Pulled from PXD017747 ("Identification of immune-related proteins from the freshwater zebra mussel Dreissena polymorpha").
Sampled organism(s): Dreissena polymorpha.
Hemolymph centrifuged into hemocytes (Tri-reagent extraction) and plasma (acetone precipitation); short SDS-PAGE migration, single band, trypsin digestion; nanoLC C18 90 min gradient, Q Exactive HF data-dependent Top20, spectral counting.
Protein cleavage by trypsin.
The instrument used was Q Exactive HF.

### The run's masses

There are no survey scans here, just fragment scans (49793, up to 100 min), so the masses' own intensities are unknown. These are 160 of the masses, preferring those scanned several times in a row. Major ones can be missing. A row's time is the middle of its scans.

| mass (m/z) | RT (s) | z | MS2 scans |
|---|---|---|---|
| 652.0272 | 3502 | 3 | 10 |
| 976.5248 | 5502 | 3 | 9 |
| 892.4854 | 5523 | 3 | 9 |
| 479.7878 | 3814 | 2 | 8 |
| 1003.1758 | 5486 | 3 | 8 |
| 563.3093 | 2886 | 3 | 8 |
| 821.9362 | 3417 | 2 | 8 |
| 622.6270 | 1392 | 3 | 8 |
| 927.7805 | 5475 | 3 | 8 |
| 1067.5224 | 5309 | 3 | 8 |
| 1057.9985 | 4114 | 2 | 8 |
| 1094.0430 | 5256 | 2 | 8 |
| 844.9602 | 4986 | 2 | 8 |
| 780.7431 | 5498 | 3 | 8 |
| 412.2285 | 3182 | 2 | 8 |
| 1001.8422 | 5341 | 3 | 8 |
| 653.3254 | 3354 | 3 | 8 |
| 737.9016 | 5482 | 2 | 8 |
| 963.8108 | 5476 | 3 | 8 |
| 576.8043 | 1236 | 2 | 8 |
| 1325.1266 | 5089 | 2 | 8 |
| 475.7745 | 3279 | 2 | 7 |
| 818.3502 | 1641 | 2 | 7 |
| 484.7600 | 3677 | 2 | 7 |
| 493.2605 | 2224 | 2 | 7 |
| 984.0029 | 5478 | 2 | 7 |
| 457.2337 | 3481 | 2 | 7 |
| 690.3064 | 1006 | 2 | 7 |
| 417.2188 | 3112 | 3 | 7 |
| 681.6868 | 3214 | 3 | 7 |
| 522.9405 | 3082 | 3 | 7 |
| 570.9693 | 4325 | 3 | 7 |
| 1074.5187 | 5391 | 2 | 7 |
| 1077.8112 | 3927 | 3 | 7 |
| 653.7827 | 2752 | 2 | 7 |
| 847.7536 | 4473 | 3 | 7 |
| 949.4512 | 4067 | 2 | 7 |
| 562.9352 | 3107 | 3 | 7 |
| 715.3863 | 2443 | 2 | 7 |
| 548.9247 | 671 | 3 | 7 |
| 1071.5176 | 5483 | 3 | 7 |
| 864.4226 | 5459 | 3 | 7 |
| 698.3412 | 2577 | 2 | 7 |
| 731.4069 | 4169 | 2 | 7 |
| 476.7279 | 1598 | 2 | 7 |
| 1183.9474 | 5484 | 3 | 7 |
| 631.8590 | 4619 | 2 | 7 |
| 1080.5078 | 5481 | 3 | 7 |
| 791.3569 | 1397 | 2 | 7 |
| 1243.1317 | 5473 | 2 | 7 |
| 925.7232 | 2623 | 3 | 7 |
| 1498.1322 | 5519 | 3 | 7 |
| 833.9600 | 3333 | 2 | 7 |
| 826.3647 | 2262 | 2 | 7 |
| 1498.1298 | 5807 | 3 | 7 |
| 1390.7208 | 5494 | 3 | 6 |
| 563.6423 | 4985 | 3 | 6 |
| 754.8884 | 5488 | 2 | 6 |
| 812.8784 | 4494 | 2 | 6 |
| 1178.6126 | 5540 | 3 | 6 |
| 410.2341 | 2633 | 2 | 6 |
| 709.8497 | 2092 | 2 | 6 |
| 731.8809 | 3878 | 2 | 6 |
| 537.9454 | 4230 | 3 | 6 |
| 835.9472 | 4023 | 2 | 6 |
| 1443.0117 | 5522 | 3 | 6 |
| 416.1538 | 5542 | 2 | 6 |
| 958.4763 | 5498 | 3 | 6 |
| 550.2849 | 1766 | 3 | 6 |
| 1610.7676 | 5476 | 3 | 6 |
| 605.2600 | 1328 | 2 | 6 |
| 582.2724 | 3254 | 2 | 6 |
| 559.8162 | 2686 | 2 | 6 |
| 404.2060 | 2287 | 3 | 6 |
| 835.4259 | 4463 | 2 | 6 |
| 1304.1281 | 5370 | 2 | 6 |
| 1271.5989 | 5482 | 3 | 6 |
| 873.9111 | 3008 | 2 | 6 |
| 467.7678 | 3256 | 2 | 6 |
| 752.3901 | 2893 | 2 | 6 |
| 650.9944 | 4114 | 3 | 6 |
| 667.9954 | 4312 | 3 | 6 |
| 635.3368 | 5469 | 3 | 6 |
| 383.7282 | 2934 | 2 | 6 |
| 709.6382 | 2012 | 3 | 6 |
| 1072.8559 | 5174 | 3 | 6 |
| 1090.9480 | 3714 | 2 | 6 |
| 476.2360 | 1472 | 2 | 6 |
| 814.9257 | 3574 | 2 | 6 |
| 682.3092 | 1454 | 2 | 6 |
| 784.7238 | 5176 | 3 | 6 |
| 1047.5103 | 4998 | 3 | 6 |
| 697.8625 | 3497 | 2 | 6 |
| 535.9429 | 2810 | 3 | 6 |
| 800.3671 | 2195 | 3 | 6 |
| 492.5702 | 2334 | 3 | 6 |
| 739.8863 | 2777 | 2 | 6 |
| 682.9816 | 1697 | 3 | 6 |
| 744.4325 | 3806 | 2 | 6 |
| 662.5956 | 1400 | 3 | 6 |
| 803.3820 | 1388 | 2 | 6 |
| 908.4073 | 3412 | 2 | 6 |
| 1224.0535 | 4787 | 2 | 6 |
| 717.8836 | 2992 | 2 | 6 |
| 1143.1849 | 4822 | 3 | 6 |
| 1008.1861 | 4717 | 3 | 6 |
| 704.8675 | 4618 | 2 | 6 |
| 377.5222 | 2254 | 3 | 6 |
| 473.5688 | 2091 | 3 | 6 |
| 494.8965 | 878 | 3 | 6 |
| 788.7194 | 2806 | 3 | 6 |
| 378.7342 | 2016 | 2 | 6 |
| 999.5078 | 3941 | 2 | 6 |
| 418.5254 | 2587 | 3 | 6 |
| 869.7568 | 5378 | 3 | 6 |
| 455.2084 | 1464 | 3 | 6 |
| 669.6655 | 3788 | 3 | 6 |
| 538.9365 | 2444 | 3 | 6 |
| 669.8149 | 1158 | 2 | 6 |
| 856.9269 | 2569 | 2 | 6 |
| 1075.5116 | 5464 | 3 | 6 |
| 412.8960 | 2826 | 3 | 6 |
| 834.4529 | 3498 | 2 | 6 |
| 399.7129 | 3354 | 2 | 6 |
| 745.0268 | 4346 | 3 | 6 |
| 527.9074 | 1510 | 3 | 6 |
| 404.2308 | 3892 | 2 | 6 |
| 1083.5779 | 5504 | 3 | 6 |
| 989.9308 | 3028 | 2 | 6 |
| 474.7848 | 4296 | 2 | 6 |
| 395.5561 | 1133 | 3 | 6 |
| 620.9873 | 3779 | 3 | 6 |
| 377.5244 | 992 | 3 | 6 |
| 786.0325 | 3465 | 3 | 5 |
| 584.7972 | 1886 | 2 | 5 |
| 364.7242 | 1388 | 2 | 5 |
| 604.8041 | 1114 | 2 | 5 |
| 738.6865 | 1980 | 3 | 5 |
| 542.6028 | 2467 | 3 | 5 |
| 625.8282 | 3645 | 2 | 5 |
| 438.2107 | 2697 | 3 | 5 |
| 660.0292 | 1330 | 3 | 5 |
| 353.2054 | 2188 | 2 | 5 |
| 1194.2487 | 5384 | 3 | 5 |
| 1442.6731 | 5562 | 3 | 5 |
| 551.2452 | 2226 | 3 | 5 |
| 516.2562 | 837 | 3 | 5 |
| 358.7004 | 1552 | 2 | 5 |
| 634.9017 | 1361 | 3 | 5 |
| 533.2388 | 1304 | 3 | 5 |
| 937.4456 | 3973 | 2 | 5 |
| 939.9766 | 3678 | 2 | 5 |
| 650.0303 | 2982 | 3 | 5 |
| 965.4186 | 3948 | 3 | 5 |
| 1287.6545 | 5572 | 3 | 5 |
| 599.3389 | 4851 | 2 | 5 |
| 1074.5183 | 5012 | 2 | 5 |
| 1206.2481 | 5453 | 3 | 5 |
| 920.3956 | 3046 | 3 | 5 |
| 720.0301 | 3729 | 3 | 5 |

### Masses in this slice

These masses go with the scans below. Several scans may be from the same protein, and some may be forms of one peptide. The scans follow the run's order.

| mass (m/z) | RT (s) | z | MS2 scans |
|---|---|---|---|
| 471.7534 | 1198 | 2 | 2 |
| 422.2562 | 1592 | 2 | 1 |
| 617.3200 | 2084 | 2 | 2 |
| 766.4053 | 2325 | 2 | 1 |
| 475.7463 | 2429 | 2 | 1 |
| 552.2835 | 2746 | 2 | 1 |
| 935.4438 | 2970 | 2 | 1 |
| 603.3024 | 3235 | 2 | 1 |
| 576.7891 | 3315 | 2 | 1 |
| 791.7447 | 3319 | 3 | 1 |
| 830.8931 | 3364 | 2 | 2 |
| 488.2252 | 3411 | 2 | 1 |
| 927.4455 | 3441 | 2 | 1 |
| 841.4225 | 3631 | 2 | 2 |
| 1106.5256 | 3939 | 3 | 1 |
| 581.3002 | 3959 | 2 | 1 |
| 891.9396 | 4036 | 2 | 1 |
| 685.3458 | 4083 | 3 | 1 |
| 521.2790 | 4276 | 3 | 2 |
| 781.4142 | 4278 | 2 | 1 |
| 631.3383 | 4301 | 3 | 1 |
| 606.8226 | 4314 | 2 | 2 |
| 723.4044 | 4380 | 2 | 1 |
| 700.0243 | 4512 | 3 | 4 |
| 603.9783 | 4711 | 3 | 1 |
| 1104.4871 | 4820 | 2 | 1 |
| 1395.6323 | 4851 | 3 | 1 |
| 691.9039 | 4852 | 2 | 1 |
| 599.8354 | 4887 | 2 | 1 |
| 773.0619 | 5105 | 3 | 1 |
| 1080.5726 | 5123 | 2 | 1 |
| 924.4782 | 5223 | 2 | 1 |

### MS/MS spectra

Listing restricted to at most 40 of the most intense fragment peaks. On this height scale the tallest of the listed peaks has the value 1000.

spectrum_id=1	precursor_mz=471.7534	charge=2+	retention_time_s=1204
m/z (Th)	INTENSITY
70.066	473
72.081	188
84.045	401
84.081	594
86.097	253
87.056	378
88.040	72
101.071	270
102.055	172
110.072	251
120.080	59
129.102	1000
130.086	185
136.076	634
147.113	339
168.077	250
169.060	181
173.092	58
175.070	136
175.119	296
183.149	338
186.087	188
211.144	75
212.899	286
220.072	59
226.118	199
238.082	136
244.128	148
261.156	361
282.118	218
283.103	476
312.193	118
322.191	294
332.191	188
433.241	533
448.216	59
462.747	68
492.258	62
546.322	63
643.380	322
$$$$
Peaks accounted for: 129.102: y1-H2O | 84.081: imm K-NH3 | 433.241: y4 | 283.103: b3-NH3 | 70.066: imm P | 84.045: imm Q-NH3 | 87.056: imm N | 261.156: y2 | 147.113: y1 | 183.149: int. PI-CO | 643.380: y6 | 322.191: y6 2+ | 101.071: a1 | 86.097: imm L/I | 168.077: b2-H2O | 282.118: b3-H2O | 186.087: b2 | 332.191: y3 | 130.086: y1-NH3 | 169.060: b2-NH3 | 244.128: y2-NH3 | 312.193: int. PIT | 211.144: int. PI | 462.747: prec-H2O 2+ | 546.322: y5 | 492.258: b5-H2O | 173.092: int. TA
Candidate sequences:
* QGNPITANK - 99%

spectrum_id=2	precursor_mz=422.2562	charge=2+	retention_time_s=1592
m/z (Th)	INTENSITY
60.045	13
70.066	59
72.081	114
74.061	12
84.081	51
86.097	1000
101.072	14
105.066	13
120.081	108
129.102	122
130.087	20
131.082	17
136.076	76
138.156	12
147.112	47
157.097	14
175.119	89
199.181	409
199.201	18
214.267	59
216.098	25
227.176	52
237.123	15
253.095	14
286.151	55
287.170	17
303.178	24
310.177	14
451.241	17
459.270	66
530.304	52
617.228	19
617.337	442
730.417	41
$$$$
Peaks accounted for: 86.097: imm L/I | 617.337: y6 | 199.181: a2 | 129.102: int. GV-CO | 72.081: imm V | 175.119: y1 | 459.270: y4 | 286.151: y2-NH3 | 530.304: y5 | 227.176: b2 | 730.417: y7 | 216.098: int. SAG | 303.178: y2 | 157.097: int. GV | 101.072: imm Q | 60.045: imm S
Candidate sequences:
* IISAGVQR - 99%

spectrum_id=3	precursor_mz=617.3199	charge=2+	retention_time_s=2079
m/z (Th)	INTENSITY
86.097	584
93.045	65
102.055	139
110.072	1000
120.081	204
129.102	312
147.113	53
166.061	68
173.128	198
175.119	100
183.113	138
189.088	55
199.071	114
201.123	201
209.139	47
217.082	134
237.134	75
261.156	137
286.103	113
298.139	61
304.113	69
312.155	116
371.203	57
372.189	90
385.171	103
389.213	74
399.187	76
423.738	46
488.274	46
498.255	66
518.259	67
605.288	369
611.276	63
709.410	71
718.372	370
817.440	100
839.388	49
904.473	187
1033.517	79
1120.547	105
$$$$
Peaks accounted for: 86.097: imm L/I | 718.372: y6 | 605.288: y5 | 129.102: y1-H2O | 201.123: b2 | 173.128: a2 | 904.473: y8 | 102.055: imm E | 183.113: b2-H2O | 261.156: y2 | 217.082: int. SE | 312.155: b3-H2O | 199.071: int. SE-H2O | 286.103: int. SES-H2O | 1120.547: y10 | 817.440: y7 | 372.189: y3-NH3 | 1033.517: y9 | 399.187: b4-H2O | 389.213: y3 | 304.113: int. SES | 518.259: y4 | 498.255: b5-H2O | 371.203: y3-H2O | 189.088: int. SE-CO | 147.113: y1
Candidate sequences:
* LSESVISEQNK - 99%

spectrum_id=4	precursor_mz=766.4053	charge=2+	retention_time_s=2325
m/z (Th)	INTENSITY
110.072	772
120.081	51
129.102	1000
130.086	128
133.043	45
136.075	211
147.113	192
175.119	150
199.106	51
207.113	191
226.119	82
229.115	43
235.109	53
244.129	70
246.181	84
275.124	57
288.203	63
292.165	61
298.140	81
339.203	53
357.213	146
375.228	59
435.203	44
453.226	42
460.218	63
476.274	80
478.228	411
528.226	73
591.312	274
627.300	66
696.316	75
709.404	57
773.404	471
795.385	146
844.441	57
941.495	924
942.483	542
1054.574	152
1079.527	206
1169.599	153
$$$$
Peaks accounted for: 129.102: y1-H2O | 941.495: y9 | 773.404: y7 | 478.228: b4 | 591.312: b5 | 136.075: imm Y | 147.113: y1 | 207.113: a2 | 1169.599: y11 | 1054.574: y10 | 357.213: y3-H2O | 130.086: y1-NH3 | 246.181: y2 | 298.140: int. PAE | 476.274: y4 | 244.129: int. KD | 627.300: int. PAETEV | 460.218: b4-H2O | 292.165: int. YK | 375.228: y3 | 844.441: y8 | 235.109: b2
Candidate sequences:
* AYKDLPAPAETEVK - 99%

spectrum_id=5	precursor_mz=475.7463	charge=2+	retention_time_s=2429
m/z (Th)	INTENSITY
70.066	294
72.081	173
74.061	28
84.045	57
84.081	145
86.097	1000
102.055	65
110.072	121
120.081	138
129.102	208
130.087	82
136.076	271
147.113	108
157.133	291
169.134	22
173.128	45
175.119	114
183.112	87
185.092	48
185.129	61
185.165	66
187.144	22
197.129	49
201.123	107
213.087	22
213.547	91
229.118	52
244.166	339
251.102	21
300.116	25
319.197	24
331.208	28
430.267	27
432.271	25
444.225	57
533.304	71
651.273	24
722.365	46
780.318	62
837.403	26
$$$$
Peaks accounted for: 86.097: imm L/I | 244.166: y2 | 70.066: imm P | 136.076: imm Y | 129.102: y1-H2O | 72.081: imm V | 84.081: imm K-NH3 | 147.113: y1 | 201.123: a2 | 130.087: y1-NH3 | 102.055: imm E | 84.045: imm E-H2O | 229.118: b2 | 197.129: int. VP | 722.365: y6 | 430.267: y4 | 837.403: y7 | 169.134: int. VP-CO
Candidate sequences:
* LDYESVPK - 98%

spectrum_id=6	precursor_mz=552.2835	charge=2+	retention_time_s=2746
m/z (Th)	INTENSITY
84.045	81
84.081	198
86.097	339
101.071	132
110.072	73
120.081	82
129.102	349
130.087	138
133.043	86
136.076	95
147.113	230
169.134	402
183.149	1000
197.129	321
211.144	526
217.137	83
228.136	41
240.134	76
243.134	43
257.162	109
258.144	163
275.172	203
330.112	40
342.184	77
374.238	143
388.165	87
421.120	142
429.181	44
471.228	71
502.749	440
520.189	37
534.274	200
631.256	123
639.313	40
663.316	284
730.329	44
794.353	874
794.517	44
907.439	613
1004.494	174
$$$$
Peaks accounted for: 183.149: int. PL-CO | 794.353: y6 | 907.439: y7 | 211.144: int. PL | 502.749: y8 2+ | 169.134: a2 | 129.102: y1-H2O | 86.097: imm L/I | 197.129: b2 | 663.316: y5 | 147.113: y1 | 275.172: y2 | 534.274: y4 | 84.081: imm K-NH3 | 1004.494: y8 | 258.144: y2-NH3 | 374.238: y3 | 421.120: int. MEC[Carbamidomethyl] | 130.087: y1-NH3 | 101.071: imm Q | 631.256: int. PLMEC[Carbamidomethyl] | 257.162: y2-H2O | 388.165: int. C[Carbamidomethyl]VQ | 133.043: imm C(cam) | 84.045: imm E-H2O | 342.184: int. PLM | 471.228: int. PLME | 730.329: b6 | 228.136: int. VQ | 520.189: int. MEC[Carbamidomethyl]V
Candidate sequences:
* VPLMEC[Carbamidomethyl]VQK - 99%

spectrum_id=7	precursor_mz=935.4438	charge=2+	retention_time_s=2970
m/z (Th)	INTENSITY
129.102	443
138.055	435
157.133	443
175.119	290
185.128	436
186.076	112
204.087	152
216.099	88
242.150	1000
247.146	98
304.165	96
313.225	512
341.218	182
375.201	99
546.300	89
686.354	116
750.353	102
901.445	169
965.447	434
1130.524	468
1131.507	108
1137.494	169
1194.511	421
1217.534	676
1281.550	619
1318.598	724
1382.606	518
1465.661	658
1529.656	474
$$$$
Peaks accounted for: 242.150: b3 | 1318.598: y14-CH4SO | 1465.661: y15-CH4SO | 1281.550: y13 | 1382.606: y14 | 313.225: a4 | 1529.656: y15 | 1130.524: y12-CH4SO | 157.133: a2 | 185.128: b2 | 965.447: y9 | 1194.511: y12 | 175.119: y1 | 341.218: b4 | 1137.494: y11 | 901.445: y9-CH4SO | 686.354: y7-CH4SO | 750.353: y7 | 304.165: int. GVF | 546.300: y5 | 216.099: int. SQ
Candidate sequences:
* AIGVFTSGGDSQGM[Oxidation]NSAVR - 99%

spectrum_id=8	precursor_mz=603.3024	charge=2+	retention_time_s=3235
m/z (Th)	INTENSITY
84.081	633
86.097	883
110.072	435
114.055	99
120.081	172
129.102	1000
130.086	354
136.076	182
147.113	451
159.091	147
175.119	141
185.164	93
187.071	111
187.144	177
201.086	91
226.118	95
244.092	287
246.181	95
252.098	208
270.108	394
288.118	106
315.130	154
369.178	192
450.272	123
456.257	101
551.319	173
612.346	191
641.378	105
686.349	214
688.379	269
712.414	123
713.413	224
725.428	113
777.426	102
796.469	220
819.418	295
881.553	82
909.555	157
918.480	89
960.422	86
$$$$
Peaks accounted for: 129.102: y1-H2O | 84.081: imm K-NH3 | 147.113: y1 | 110.072: imm H | 270.108: b3-H2O | 130.086: y1-NH3 | 819.418: y7 | 688.379: y6 | 369.178: b4-H2O | 551.319: y5 | 120.081: imm F | 450.272: y4 | 288.118: b3 | 114.055: b1 | 246.181: y2 | 201.086: b2 | 918.480: y8 | 960.422: b9
Candidate sequences:
* [Acetyl]-ASSVMHTGFVK - 99%

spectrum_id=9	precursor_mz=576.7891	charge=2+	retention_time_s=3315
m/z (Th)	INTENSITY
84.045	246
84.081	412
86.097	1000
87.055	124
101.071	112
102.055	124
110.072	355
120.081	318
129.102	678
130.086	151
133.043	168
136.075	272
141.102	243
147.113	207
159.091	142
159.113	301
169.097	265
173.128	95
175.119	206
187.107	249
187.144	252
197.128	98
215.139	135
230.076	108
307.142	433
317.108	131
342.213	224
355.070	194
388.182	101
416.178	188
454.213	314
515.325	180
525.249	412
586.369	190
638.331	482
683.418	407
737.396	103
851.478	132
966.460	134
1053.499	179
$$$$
Peaks accounted for: 86.097: imm L/I | 129.102: y1-H2O | 638.331: y5 | 307.142: y2 | 84.081: imm K-NH3 | 525.249: y4 | 120.081: imm F | 454.213: y3 | 159.113: a2 | 169.097: b2-H2O | 187.107: b2 | 147.113: y1 | 416.178: b4 | 1053.499: y9 | 133.043: imm C(cam) | 130.086: y1-NH3 | 966.460: y8 | 317.108: int. SDN | 87.055: imm N | 230.076: int. DN | 737.396: y6 | 388.182: a4
Candidate sequences:
* VSDNVLAFC[Carbamidomethyl]K - 99%

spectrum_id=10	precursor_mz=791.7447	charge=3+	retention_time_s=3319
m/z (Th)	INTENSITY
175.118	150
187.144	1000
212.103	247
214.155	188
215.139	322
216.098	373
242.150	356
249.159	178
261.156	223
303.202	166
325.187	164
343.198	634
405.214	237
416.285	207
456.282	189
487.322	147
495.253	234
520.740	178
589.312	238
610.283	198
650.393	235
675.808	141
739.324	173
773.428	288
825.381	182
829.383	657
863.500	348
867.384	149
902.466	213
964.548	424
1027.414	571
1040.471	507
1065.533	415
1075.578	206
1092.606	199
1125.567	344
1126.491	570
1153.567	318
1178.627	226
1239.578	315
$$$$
Peaks accounted for: 829.383: b7 | 1040.471: b9 | 964.548: y10 | 216.098: b2 | 242.150: int. ALG | 863.500: y9 | 1125.567: a10 | 1153.567: b10 | 405.214: int. YALG | 650.393: y6 | 416.285: y4 | 1075.578: y11-NH3 | 1092.606: y11 | 520.740: b9 2+ | 303.202: y3 | 325.187: int. PNI | 487.322: y5
Candidate sequences:
* SQLDRDNPNIQQTGGVYALGVK - 99%

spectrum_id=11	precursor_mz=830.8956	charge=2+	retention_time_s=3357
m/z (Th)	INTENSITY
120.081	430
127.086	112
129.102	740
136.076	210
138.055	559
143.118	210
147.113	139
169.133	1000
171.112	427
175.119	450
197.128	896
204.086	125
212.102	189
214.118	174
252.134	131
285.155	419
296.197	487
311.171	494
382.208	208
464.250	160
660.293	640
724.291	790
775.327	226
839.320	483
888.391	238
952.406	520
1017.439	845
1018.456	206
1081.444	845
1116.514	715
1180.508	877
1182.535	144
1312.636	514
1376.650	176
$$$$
Peaks accounted for: 1180.508: y10 | 1081.444: y9 | 724.291: y6 | 1116.514: y10-CH4SO | 660.293: y6-CH4SO | 952.406: y8 | 1312.636: y12-CH4SO | 311.171: int. NPV | 296.197: int. PVV | 839.320: y7 | 175.119: y1 | 171.112: b2 | 285.155: b3 | 143.118: a2 | 382.208: b4 | 464.250: b5-NH3
Candidate sequences:
* VANPVVELDGDEM[Oxidation]TR - 99%

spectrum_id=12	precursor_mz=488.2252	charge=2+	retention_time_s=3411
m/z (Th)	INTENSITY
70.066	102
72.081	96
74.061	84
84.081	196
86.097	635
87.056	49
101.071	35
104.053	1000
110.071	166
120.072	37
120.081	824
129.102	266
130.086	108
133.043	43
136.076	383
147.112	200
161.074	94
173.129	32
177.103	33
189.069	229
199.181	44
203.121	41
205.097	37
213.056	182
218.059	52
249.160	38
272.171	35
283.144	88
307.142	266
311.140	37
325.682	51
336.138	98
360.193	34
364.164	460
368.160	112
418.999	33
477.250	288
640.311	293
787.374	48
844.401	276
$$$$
Peaks accounted for: 104.053: imm M | 120.081: imm F | 86.097: imm L/I | 364.164: y3 | 136.076: imm Y | 640.311: y5 | 477.250: y4 | 844.401: y7 | 129.102: y1-H2O | 307.142: y2 | 189.069: b2 | 147.112: y1 | 84.081: imm K-NH3 | 368.160: int. GFY | 130.086: y1-NH3 | 336.138: b3 | 161.074: a2 | 283.144: int. FY-CO | 218.059: int. GC[Carbamidomethyl] | 787.374: y6 | 133.043: imm C(cam) | 311.140: int. FY | 205.097: int. GF | 177.103: int. GF-CO
Candidate sequences:
* MGFYLGC[Carbamidomethyl]K - 99%

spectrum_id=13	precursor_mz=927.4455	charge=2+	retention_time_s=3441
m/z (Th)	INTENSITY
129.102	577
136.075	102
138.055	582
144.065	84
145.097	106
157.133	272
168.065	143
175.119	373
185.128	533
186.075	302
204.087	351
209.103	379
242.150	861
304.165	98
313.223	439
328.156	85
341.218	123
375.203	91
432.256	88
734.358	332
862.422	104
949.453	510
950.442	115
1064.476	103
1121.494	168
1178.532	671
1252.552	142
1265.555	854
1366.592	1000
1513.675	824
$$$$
Compared with scan 7, the neutral mass is about 16.00 Da lighter. The peaks in common include scan 7's b2, b3, b4 and y1. Moved by the same mass: scan 7's y7 to 734.358, y9 to 949.453, y11 to 1121.494, y12 to 1178.532, y13 to 1265.555.
Peaks accounted for: 1366.592: y14 | 242.150: b3 | 1265.555: y13 | 1513.675: y15 | 1178.532: y12 | 185.128: b2 | 949.453: y9 | 313.223: a4 | 175.119: y1 | 734.358: y7 | 157.133: a2 | 1121.494: y11 | 341.218: b4 | 862.422: y8 | 1064.476: y10 | 304.165: int. GVF | 432.256: y4
Candidate sequences:
* AIGVFTSGGDSQGMNSAVR - 99%

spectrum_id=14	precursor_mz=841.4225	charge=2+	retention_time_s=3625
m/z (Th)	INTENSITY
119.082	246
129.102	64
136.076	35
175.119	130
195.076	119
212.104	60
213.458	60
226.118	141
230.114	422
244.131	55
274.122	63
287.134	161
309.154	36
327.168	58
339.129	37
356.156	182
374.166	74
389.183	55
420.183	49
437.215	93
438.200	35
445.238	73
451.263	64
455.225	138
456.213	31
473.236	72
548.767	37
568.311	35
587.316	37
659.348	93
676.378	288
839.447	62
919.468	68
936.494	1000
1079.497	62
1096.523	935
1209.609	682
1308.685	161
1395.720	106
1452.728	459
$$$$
Peaks accounted for: 936.494: y7 | 1096.523: y8 | 1209.609: y9 | 1452.728: y12 | 230.114: b2 | 676.378: y5 | 356.156: b4-H2O | 287.134: b3 | 1308.685: y10 | 226.118: int. PQ | 455.225: b5-H2O | 175.119: y1 | 1395.720: y11 | 659.348: y5-NH3 | 374.166: b4 | 445.238: a5 | 473.236: b5 | 919.468: y7-NH3 | 451.263: y3 | 274.122: int. IC[Carbamidomethyl] | 839.447: y6 | 1079.497: y8-NH3 | 212.104: b2-H2O | 244.131: int. GSV | 389.183: int. YPQ | 548.767: y8 2+ | 136.076: imm Y | 568.311: b6-H2O | 456.213: b5-NH3
Candidate sequences:
* TQGSVIC[Carbamidomethyl]PYPQYIR - 99%

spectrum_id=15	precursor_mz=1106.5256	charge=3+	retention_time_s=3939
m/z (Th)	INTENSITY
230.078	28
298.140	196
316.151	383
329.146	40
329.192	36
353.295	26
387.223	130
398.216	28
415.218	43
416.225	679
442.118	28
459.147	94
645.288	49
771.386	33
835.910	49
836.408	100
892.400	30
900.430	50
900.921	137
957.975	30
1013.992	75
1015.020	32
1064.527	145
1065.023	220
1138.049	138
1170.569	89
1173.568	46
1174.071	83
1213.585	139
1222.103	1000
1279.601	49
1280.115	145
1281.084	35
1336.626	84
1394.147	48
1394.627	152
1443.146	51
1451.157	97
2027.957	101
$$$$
Peaks accounted for: 1222.103: y22 2+ | 416.225: y4 | 316.151: b3 | 1065.023: y19 2+ isotope | 298.140: b3-H2O | 1064.527: y19 2+ | 1213.585: y22-NH3 2+ | 1138.049: y20 2+ | 387.223: a4 | 836.408: y15 2+ isotope | 1451.157: y26 2+ | 459.147: int. NDND | 1170.569: y11 | 1336.626: y24 2+ | 1174.071: y21 2+ isotope | 1013.992: y18 2+ | 900.430: y16 2+ | 645.288: y6 | 1279.601: y23 2+ | 835.910: y15 2+ | 1394.147: y25 2+ | 1173.568: y21 2+ | 415.218: b4 | 329.146: int. DVN | 329.192: y3 | 771.386: y14 2+ | 230.078: int. ND | 398.216: y4-H2O
Candidate sequences:
* VTDVNDNDPAFTNIEENTRPSVLENDSPGR selected as M+2 - 98%

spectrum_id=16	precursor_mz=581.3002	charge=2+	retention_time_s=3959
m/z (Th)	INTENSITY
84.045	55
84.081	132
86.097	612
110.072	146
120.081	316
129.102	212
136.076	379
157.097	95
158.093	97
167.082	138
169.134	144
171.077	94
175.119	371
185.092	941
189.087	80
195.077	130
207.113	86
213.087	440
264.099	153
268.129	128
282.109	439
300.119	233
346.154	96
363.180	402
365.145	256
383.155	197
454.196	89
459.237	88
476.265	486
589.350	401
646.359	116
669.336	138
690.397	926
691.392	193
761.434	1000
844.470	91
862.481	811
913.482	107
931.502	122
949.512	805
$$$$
Peaks accounted for: 761.434: y7 | 185.092: a2 | 690.397: y6 | 862.481: y8 | 949.512: y9 | 86.097: imm L/I | 476.265: y4 | 213.087: b2 | 282.109: b3-H2O | 363.180: y3 | 589.350: y5 | 175.119: y1 | 300.119: b3 | 383.155: b4-H2O | 195.077: b2-H2O | 931.502: y9-H2O | 158.093: y1-NH3 | 346.154: y3-NH3 | 171.077: int. ST-H2O | 844.470: y8-H2O | 454.196: b5-H2O | 459.237: y4-NH3 | 189.087: int. ST
Candidate sequences:
* DPSTATLLGMR - 99%

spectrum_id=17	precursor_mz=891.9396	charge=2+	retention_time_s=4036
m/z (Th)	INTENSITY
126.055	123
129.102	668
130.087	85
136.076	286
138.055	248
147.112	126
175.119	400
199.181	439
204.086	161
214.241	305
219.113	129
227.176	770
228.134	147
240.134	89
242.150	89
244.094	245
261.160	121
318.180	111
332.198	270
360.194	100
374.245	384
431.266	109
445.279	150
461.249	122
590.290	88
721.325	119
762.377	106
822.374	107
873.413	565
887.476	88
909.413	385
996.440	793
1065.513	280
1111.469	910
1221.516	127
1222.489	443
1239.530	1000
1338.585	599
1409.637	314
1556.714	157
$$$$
Peaks accounted for: 1239.530: y11 | 1111.469: y10 | 996.440: y9 | 227.176: b2 | 1338.585: y12 | 1222.489: y11-NH3 | 199.181: a2 | 175.119: y1 | 909.413: y8 | 374.245: b3 | 1409.637: y13 | 332.198: int. LFA | 244.094: int. QD | 1556.714: y14 | 445.279: b4 | 228.134: int. VQ | 219.113: int. FA | 1221.516: y11-H2O | 461.249: y4 | 261.160: int. LF | 721.325: y6 | 318.180: int. FAV | 431.266: int. LFAV | 822.374: y7 | 360.194: y3 | 590.290: y5
Candidate sequences:
* LLFAVQDSSTMETANR - 99%

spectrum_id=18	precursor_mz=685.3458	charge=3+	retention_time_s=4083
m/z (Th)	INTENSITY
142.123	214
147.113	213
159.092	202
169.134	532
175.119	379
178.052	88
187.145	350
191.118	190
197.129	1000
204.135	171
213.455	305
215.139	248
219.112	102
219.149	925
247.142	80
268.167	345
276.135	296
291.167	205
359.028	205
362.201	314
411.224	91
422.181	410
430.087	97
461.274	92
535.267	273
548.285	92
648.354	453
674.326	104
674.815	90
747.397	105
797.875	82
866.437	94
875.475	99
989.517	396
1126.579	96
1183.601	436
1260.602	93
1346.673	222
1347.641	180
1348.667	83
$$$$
Peaks accounted for: 197.129: b2-H2O | 648.354: y5 | 1183.601: y10 | 422.181: y3 | 989.517: y8 | 175.119: y1 | 187.145: a2 | 268.167: b3-H2O | 276.135: int. FQ | 535.267: y4 | 215.139: b2 | 1346.673: y11 | 191.118: int. AF-CO | 219.112: int. AF | 875.475: y7 | 1126.579: y9
Candidate sequences:
* LTAFQFYGHNQVLISC[Carbamidomethyl]R - 99%

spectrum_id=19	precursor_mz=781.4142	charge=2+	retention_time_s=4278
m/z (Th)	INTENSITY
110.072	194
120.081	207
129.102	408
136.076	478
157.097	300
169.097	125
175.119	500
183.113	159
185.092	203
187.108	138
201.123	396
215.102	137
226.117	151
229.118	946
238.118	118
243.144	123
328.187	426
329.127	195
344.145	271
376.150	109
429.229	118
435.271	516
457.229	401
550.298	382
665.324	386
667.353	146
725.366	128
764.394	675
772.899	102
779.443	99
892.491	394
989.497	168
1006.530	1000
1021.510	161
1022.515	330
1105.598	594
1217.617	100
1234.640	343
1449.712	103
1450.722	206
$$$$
Peaks accounted for: 1006.530: y8 | 229.118: b2 | 764.394: y6 | 1105.598: y9 | 435.271: y3 | 175.119: y1 | 328.187: b3 | 457.229: b4 | 201.123: a2 | 892.491: y7 | 665.324: y5 | 550.298: y4 | 1234.640: y10 | 344.145: int. DVE | 120.081: imm F | 989.497: y8-NH3 | 667.353: y11 2+ | 187.108: int. DV-CO | 215.102: int. DV | 243.144: int. NK | 772.899: prec-NH3 2+ | 1217.617: y10-NH3
Candidate sequences:
* LDVEVNKVDDLFR - 99%

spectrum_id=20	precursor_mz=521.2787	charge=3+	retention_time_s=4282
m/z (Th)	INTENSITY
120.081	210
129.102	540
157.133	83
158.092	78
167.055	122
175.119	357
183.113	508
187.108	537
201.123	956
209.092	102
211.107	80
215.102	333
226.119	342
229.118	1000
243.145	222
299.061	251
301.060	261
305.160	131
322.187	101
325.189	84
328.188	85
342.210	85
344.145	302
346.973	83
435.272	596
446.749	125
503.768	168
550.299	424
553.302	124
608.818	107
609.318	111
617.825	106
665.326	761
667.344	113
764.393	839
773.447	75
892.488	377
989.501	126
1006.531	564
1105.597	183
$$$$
Same neutral mass as scan 19, in a different charge state and at about the same time. Shared peaks include that scan's y1, y3, y4, y5, y6, y7, y8 and y9.
Peaks accounted for: 229.118: b2 | 201.123: a2 | 764.393: y6 | 665.326: y5 | 435.272: y3 | 1006.531: y8 | 187.108: int. DV-CO | 550.299: y4 | 892.488: y7 | 175.119: y1 | 215.102: int. DV | 344.145: int. DVE | 243.145: int. NK | 120.081: imm F | 1105.597: y9 | 503.768: y8 2+ | 305.160: y2-NH3 | 989.501: y8-NH3 | 446.749: y7 2+ | 553.302: y9 2+ | 609.318: y10-H2O 2+ isotope | 608.818: y10-H2O 2+ | 617.825: y10 2+ | 322.187: y2 | 328.188: b3 | 211.107: b2-H2O | 158.092: y1-NH3
Candidate sequences:
* LDVEVNKVDDLFR - 99%

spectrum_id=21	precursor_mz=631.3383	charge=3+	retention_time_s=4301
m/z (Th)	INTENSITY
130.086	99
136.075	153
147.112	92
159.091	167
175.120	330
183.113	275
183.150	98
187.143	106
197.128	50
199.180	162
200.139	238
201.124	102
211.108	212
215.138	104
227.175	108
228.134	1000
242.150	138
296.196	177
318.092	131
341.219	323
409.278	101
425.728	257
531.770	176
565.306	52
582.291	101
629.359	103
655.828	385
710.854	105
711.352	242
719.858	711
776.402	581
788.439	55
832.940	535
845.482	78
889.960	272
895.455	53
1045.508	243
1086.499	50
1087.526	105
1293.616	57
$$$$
Peaks accounted for: 228.134: b2 | 719.858: y11 2+ | 776.402: y12 2+ | 832.940: y13 2+ | 655.828: y10 2+ | 175.120: y1 | 341.219: b3 | 889.960: y14 2+ | 425.728: y6 2+ | 1045.508: y8-NH3 | 711.352: y11-NH3 2+ | 200.139: a2 | 211.108: b2-NH3 | 531.770: y8 2+ | 199.180: int. LL-CO | 136.075: imm Y | 242.150: int. LQ | 227.175: int. LL | 710.854: y11-H2O 2+ | 582.291: y9 2+ | 1293.616: y10-NH3 | 565.306: y4
Candidate sequences:
* LNLLQFTPDREYQVR - 99%

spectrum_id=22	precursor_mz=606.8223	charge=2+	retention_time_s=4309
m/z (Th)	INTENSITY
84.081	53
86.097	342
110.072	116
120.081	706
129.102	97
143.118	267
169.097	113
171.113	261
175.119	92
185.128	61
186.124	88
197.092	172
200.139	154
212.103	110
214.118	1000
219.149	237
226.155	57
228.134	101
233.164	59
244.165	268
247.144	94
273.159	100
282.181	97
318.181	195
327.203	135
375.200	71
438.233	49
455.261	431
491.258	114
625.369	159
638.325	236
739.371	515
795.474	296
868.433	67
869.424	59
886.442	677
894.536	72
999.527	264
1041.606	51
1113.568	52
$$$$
Peaks accounted for: 214.118: b2 | 120.081: imm F | 886.442: y7 | 739.371: y6 | 86.097: imm L/I | 999.527: y8 | 638.325: y5 | 197.092: b2-NH3 | 200.139: int. NI-CO | 327.203: b3 | 491.258: y4 | 228.134: int. NI | 175.119: y1 | 186.124: a2 | 375.200: int. NIF | 868.433: y7-H2O | 1113.568: y9
Candidate sequences:
* VNIFTFTQSR - 99%
Probable co-eluting peptide: AVFVGIGLPNPK/2 at m/z 606.36, with 171.113: b2 | 244.165: y2 | 318.181: b3 | 455.261: y4 | 625.369: y6 | 795.474: y8 | 894.536: y9 | 1041.606: y10

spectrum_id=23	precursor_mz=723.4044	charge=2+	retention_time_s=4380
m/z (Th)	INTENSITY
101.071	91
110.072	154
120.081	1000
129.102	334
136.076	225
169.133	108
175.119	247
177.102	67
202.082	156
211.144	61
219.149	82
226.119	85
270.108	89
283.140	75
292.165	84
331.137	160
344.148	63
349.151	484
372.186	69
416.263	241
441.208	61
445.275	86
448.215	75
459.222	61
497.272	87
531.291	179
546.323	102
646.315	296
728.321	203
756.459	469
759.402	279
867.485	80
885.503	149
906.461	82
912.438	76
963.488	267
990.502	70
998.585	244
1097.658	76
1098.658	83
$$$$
Peaks accounted for: 120.081: imm F | 349.151: b3 | 756.459: y7 | 129.102: y1-H2O | 998.585: y9 | 331.137: b3-H2O | 202.082: b2 | 885.503: y8 | 546.323: y5 | 101.071: imm Q | 497.272: int. PLTGQ | 445.275: y4 | 1098.658: y10 isotope | 867.485: y8-H2O | 1097.658: y10 | 448.215: b4 | 211.144: int. PL
Candidate sequences:
* NSFVIEPLTGQIK - 99%

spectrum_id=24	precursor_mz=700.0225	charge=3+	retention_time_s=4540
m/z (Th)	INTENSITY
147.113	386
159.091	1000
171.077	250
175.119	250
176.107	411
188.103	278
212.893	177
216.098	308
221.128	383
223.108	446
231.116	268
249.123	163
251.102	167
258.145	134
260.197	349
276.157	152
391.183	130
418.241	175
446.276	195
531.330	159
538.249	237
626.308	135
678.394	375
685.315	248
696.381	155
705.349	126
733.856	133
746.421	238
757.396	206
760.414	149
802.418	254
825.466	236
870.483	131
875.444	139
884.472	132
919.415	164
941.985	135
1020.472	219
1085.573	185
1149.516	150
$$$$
Peaks accounted for: 159.091: imm W | 147.113: y1 | 260.197: y2 | 216.098: b2 | 188.103: a2 | 802.418: y12-NH3 2+ | 746.421: y11 2+ | 446.276: y3 | 1085.573: y8 | 760.414: y5 | 875.444: y6 | 941.985: y14 2+ | 733.856: b12 2+ | 884.472: y13 2+
Candidate sequences:
* NTDFEHRLPLDQWWLK - 99%
Probable co-eluting peptide: GKLC[Carbamidomethyl]GGALLC[Carbamidomethyl]DQFFITAAR/3 at m/z 700.02, with 175.119: y1 | 418.241: y4 | 678.394: y6 | 825.466: y7 | 870.483: b9

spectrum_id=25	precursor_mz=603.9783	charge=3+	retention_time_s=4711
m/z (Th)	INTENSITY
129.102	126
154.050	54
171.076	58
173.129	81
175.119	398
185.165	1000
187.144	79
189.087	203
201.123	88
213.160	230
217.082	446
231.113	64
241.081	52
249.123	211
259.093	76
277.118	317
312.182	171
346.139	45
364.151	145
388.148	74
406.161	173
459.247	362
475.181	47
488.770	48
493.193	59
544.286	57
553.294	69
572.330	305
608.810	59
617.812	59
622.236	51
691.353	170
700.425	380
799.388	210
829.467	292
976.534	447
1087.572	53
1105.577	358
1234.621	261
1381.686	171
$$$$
Peaks accounted for: 185.165: a2 | 976.534: y7 | 217.082: int. SE | 175.119: y1 | 700.425: y5 | 459.247: y3 | 1105.577: y8 | 277.118: int. EF | 572.330: y4 | 829.467: y6 | 1234.621: y9 | 213.160: b2 | 249.123: int. EF-CO | 799.388: y12 2+ | 189.087: int. SE-CO | 406.161: int. EFE | 312.182: y2 | 1381.686: y10 | 691.353: y10 2+ | 364.151: int. SEF | 201.123: int. LS | 173.129: int. LS-CO | 259.093: int. EE | 388.148: int. EFE-H2O | 553.294: y8 2+ | 493.193: int. SEFE | 608.810: y9-H2O 2+ | 617.812: y9 2+ | 544.286: y8-H2O 2+ | 1087.572: y8-H2O | 241.081: int. EE-H2O | 488.770: y7 2+ | 346.139: int. SEF-H2O
Candidate sequences:
* VLSEFEEFEKLFHR - 99%

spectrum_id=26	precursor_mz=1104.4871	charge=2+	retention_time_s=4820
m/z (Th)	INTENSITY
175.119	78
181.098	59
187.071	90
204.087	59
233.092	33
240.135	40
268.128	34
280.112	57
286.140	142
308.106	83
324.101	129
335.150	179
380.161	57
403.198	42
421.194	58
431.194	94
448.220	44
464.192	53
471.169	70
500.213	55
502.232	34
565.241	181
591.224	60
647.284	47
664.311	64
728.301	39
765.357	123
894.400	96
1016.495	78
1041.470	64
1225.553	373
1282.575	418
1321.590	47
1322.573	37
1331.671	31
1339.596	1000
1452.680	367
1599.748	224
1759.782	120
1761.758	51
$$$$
Peaks accounted for: 1339.596: y12 | 1282.575: y11 | 1225.553: y10 | 1452.680: y13 | 1599.748: y14 | 565.241: y4 | 335.150: y2 | 286.140: b3 | 324.101: int. YC[Carbamidomethyl] | 765.357: y6 | 1759.782: y15 | 894.400: y7 | 431.194: b4-H2O | 187.071: b2 | 308.106: int. C[Carbamidomethyl]F | 175.119: y1 | 471.169: int. YC[Carbamidomethyl]F | 1041.470: y8 | 664.311: y5 | 591.224: b5-H2O | 421.194: int. C[Carbamidomethyl]FL | 280.112: int. C[Carbamidomethyl]F-CO | 464.192: y3 | 1321.590: y12-H2O | 647.284: y5-NH3 | 1322.573: y12-NH3 | 268.128: b3-H2O
Candidate sequences:
* EGVYC[Carbamidomethyl]FLGGPSFETVTEC[Carbamidomethyl]R - 99%

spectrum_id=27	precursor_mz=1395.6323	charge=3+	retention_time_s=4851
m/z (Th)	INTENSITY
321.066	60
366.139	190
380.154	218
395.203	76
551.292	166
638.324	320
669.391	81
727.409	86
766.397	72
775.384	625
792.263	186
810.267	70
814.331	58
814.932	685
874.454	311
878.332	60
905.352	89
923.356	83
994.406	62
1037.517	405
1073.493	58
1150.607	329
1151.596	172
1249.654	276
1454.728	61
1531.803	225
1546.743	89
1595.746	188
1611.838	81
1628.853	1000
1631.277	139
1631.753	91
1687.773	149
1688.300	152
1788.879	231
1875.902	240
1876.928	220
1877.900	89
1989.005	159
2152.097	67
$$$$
Peaks accounted for: 1628.853: y15 | 814.932: y15 2+ | 775.384: y7 | 1037.517: y9 | 1150.607: y10 | 638.324: y6 | 874.454: y8 | 1249.654: y11 | 1875.902: y17 | 1788.879: y16 | 1531.803: y14 | 792.263: b7-H2O | 551.292: y5 | 1989.005: y18 | 905.352: b8-H2O | 923.356: b8 | 1611.838: y15-NH3 | 395.203: y3 | 766.397: y14 2+ | 810.267: b7 | 2152.097: y19 | 994.406: b9 | 321.066: int. C[Carbamidomethyl]C[Carbamidomethyl]
Candidate sequences:
* TDTC[Carbamidomethyl]C[Carbamidomethyl]TALASSIVC[Carbamidomethyl]EGSSMYLSC[Carbamidomethyl]PPGQVLYVHSGVYGR selected as M+2 - 90%

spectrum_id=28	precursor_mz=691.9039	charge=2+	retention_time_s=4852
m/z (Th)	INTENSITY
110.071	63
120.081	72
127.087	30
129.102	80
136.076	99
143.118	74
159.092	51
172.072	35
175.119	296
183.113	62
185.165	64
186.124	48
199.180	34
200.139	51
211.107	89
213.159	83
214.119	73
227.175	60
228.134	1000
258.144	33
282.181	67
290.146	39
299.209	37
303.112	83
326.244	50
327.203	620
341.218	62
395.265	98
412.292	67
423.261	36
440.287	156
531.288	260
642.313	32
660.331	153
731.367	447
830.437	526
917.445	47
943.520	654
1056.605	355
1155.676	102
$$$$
Peaks accounted for: 228.134: b2 | 943.520: y9 | 327.203: b3 | 830.437: y8 | 731.367: y7 | 1056.605: y10 | 175.119: y1 | 531.288: y5 | 440.287: b4 | 660.331: y6 | 1155.676: y11 | 211.107: b2-NH3 | 213.159: int. VI | 214.119: int. NV | 412.292: a4 | 185.165: int. VI-CO | 227.175: int. IL | 200.139: a2 | 326.244: int. VIL | 186.124: int. NV-CO | 290.146: y2 | 299.209: a3 | 423.261: b4-NH3 | 199.180: int. IL-CO
Candidate sequences:
* LNVILVAEGAIDR - 99%

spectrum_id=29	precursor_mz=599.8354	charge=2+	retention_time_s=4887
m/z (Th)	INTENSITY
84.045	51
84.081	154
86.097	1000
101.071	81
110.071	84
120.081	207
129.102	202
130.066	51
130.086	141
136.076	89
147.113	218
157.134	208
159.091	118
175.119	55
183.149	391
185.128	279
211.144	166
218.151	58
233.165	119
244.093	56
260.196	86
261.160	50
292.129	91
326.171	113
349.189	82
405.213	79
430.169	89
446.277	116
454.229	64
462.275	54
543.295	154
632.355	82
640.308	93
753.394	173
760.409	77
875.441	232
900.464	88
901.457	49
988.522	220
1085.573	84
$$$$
Against scan 24, the neutral mass is about 899.39 Da lighter. Shared peaks include scan 24's y1, y2, y3, y5, y6 and y8.
Peaks accounted for: 86.097: imm L/I | 183.149: a2 | 875.441: y6 | 988.522: y7 | 147.113: y1 | 129.102: y1-H2O | 753.394: b6 | 211.144: b2 | 543.295: y8 2+ | 84.081: imm K-NH3 | 130.086: y1-NH3 | 159.091: imm W | 446.277: y3 | 326.171: int. PLD | 640.308: int. PLDQW | 430.169: int. DQW | 260.196: y2 | 1085.573: y8 | 632.355: y4 | 101.071: imm Q | 760.409: y5 | 454.229: int. PLDQ | 244.093: int. DQ | 84.045: imm Q-NH3
Candidate sequences:
* LPLDQWWLK - 99%

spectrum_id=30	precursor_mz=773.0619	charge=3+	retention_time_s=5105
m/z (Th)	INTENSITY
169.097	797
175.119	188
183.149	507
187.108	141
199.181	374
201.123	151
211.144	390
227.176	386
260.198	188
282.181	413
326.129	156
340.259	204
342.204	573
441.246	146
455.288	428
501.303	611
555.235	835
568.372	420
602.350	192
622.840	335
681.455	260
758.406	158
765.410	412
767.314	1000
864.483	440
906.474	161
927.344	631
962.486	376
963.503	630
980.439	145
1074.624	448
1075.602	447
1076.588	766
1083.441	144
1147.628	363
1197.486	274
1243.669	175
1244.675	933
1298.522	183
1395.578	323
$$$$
Peaks accounted for: 767.314: y6 | 555.235: y4 | 927.344: y7 | 342.204: b3 | 455.288: b4 | 568.372: b5 | 227.176: b2 | 199.181: a2 | 1395.578: y13 | 1197.486: y11 | 681.455: b6 | 340.259: int. ILL | 175.119: y1 | 1298.522: y12 | 1083.441: y9
Candidate sequences:
* LLDILLLQPTGGGVC[Carbamidomethyl]PDGYC[Carbamidomethyl]R - 99%

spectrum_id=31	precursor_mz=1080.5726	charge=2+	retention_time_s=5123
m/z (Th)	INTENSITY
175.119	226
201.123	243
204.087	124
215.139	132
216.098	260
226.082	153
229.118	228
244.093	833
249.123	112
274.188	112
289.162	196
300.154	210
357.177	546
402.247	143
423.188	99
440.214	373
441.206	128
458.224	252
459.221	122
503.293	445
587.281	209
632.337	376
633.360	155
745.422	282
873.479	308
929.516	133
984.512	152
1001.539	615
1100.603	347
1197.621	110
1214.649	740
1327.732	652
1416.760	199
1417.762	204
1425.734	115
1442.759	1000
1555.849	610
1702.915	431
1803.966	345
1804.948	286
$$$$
Peaks accounted for: 1442.759: y12 | 244.093: b2 | 1214.649: y10 | 1327.732: y11 | 1001.539: y8 | 1555.849: y13 | 357.177: b3 | 503.293: y4 | 1702.915: y14 | 632.337: y5 | 440.214: b4-H2O | 1100.603: y9 | 1803.966: y15 | 873.479: y7 | 745.422: y6 | 216.098: a2 | 458.224: b4 | 201.123: int. LD-CO | 229.118: int. LD | 175.119: y1 | 587.281: b5-H2O | 289.162: y2 | 226.082: b2-H2O | 984.512: y8-NH3 | 402.247: y3 | 215.139: int. LT | 1425.734: y12-NH3 | 249.123: int. TF | 1197.621: y10-NH3
Candidate sequences:
* NELTFLDLNVQQIETLNR - 99%

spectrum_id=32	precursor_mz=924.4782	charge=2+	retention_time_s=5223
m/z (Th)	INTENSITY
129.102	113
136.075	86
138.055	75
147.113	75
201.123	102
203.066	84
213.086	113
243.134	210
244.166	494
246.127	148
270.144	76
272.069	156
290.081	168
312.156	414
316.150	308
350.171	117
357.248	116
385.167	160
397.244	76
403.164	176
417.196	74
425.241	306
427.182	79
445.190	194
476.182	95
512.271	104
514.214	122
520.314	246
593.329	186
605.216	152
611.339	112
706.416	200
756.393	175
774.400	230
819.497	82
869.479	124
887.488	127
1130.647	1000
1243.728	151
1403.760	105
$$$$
Peaks accounted for: 1130.647: y10 | 244.166: y2 | 312.156: int. PDV | 316.150: b3 | 425.241: int. LPDV | 520.314: y4 | 243.134: int. IE | 706.416: y6 | 445.190: b4 | 403.164: int. IEC[Carbamidomethyl] | 290.081: int. EC[Carbamidomethyl] | 272.069: int. EC[Carbamidomethyl]-H2O | 1243.728: y11 | 350.171: int. SVY | 357.248: y3 | 213.086: int. PD | 129.102: y1-H2O | 611.339: int. PDVISV | 1403.760: y12 | 512.271: int. PDVIS | 201.123: int. IS | 136.075: imm Y | 203.066: b2 | 819.497: y7 | 427.182: b4-H2O | 147.113: y1 | 417.196: a4
Candidate sequences:
* SDIEC[Carbamidomethyl]LPDVISVYLPK - 99%

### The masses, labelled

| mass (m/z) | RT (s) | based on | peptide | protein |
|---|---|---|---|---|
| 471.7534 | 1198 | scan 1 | QGNPITANK | ATP-dependent 6-phosphofructokinase (A0A9D4NMT4) |
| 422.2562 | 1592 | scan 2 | IISAGVQR | ATP-dependent 6-phosphofructokinase (A0A9D4NMT4) |
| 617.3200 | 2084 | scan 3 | LSESVISEQNK | SUEL-type lectin domain-containing protein (A0A9D4L9P8) |
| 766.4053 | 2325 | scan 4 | AYKDLPAPAETEVK | UTP--glucose-1-phosphate uridylyltransferase (A0A9D4QXW2) |
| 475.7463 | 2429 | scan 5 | LDYESVPK | Cadherin domain-containing protein (A0A9D4MA46) |
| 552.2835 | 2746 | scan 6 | VPLMEC[Carbamidomethyl]VQK | ATP-dependent 6-phosphofructokinase (A0A9D4NMT4) |
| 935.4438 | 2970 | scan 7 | AIGVFTSGGDSQGM[Oxidation]NSAVR | ATP-dependent 6-phosphofructokinase (A0A9D4NMT4) |
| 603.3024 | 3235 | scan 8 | [Acetyl]-ASSVMHTGFVK | UTP--glucose-1-phosphate uridylyltransferase (A0A9D4QXW2) |
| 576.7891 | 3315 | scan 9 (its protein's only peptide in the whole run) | VSDNVLAFC[Carbamidomethyl]K | Uncharacterized protein (A0A9D4KHE9) (rests on one peptide) |
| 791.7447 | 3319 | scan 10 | SQLDRDNPNIQQTGGVYALGVK | Cadherin domain-containing protein (A0A9D4MA46) |
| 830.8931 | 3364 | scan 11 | VANPVVELDGDEM[Oxidation]TR | Isocitrate dehydrogenase [NADP] (A0A9D4NM55) |
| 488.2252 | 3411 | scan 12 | MGFYLGC[Carbamidomethyl]K | ATP-dependent 6-phosphofructokinase (A0A9D4NMT4) |
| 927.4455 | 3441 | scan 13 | AIGVFTSGGDSQGMNSAVR | ATP-dependent 6-phosphofructokinase (A0A9D4NMT4) |
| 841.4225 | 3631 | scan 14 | TQGSVIC[Carbamidomethyl]PYPQYIR | SUEL-type lectin domain-containing protein (A0A9D4L9P8) |
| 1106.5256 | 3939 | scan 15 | VTDVNDNDPAFTNIEENTRPSVLENDSPGR selected as M+2 | Cadherin domain-containing protein (A0A9D4MA46) |
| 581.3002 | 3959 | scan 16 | DPSTATLLGMR | ATP-dependent 6-phosphofructokinase (A0A9D4NMT4) |
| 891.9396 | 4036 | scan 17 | LLFAVQDSSTMETANR | Cadherin domain-containing protein (A0A9D4MA46) |
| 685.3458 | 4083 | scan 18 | LTAFQFYGHNQVLISC[Carbamidomethyl]R | ZP domain-containing protein (A0A9D4I2N2) |
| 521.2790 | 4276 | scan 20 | LDVEVNKVDDLFR | SUEL-type lectin domain-containing protein (A0A9D4L9P8) |
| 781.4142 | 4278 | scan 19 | LDVEVNKVDDLFR | SUEL-type lectin domain-containing protein (A0A9D4L9P8) |
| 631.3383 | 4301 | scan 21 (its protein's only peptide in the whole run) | LNLLQFTPDREYQVR | Fibronectin type-III domain-containing protein (A0A9D4DJ30) (rests on one peptide) |
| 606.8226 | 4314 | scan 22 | VNIFTFTQSR | UTP--glucose-1-phosphate uridylyltransferase (A0A9D4QXW2) |
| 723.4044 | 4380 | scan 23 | NSFVIEPLTGQIK | Cadherin domain-containing protein (A0A9D4MA46) |
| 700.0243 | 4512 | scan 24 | NTDFEHRLPLDQWWLK | ATP-dependent 6-phosphofructokinase (A0A9D4NMT4) |
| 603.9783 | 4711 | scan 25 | VLSEFEEFEKLFHR | UTP--glucose-1-phosphate uridylyltransferase (A0A9D4QXW2) |
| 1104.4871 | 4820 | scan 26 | EGVYC[Carbamidomethyl]FLGGPSFETVTEC[Carbamidomethyl]R | Purine nucleoside phosphorylase (A0A9D4JY33) |
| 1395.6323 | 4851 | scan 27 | TDTC[Carbamidomethyl]C[Carbamidomethyl]TALASSIVC[Carbamidomethyl]EGSSMYLSC[Carbamidomethyl]PPGQVLYVHSGVYGR selected as M+2 | SUEL-type lectin domain-containing protein (A0A9D4L9P8) |
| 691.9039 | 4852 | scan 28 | LNVILVAEGAIDR | ATP-dependent 6-phosphofructokinase (A0A9D4NMT4) |
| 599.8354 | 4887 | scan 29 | LPLDQWWLK | ATP-dependent 6-phosphofructokinase (A0A9D4NMT4) |
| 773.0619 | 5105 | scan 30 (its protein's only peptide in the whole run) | LLDILLLQPTGGGVC[Carbamidomethyl]PDGYC[Carbamidomethyl]R | C-type lectin domain-containing protein (A0A9D4LFZ7) (rests on one peptide) |
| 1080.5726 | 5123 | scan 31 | NELTFLDLNVQQIETLNR | UTP--glucose-1-phosphate uridylyltransferase (A0A9D4QXW2) |
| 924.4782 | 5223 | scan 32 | SDIEC[Carbamidomethyl]LPDVISVYLPK | ZP domain-containing protein (A0A9D4IEJ2) |

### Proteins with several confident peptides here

- Scans 1, 2, 6, 7, 12, 13, 16, 24, 28 and 29: 9 peptides of ATP-dependent 6-phosphofructokinase (DPMN_022614, A0A9D4NMT4). These scans cover residues 33-51, 56-63, 273-294, 362-370, 650-657, 740-750 and 765-780 of its 813 residues.
- Scans 3, 14, 19, 20 and 27: 4 peptides of SUEL-type lectin domain-containing protein (DPMN_096339, A0A9D4L9P8). These scans cover residues 222-232, 247-259 and 268-319 of its 369 residues.
- Scans 4, 8, 22, 25 and 31: 5 peptides of UTP--glucose-1-phosphate uridylyltransferase (DPMN_088447, A0A9D4QXW2). These scans cover residues 2-12, 53-66, 89-102, 134-151 and 183-192 of its 603 residues.
- Scans 5, 10, 15, 17 and 23: 5 peptides of Cadherin domain-containing protein (DPMN_035204, A0A9D4MA46). These scans cover residues 111-126, 195-207, 316-337, 775-782 and 1143-1172 of its 1922 residues.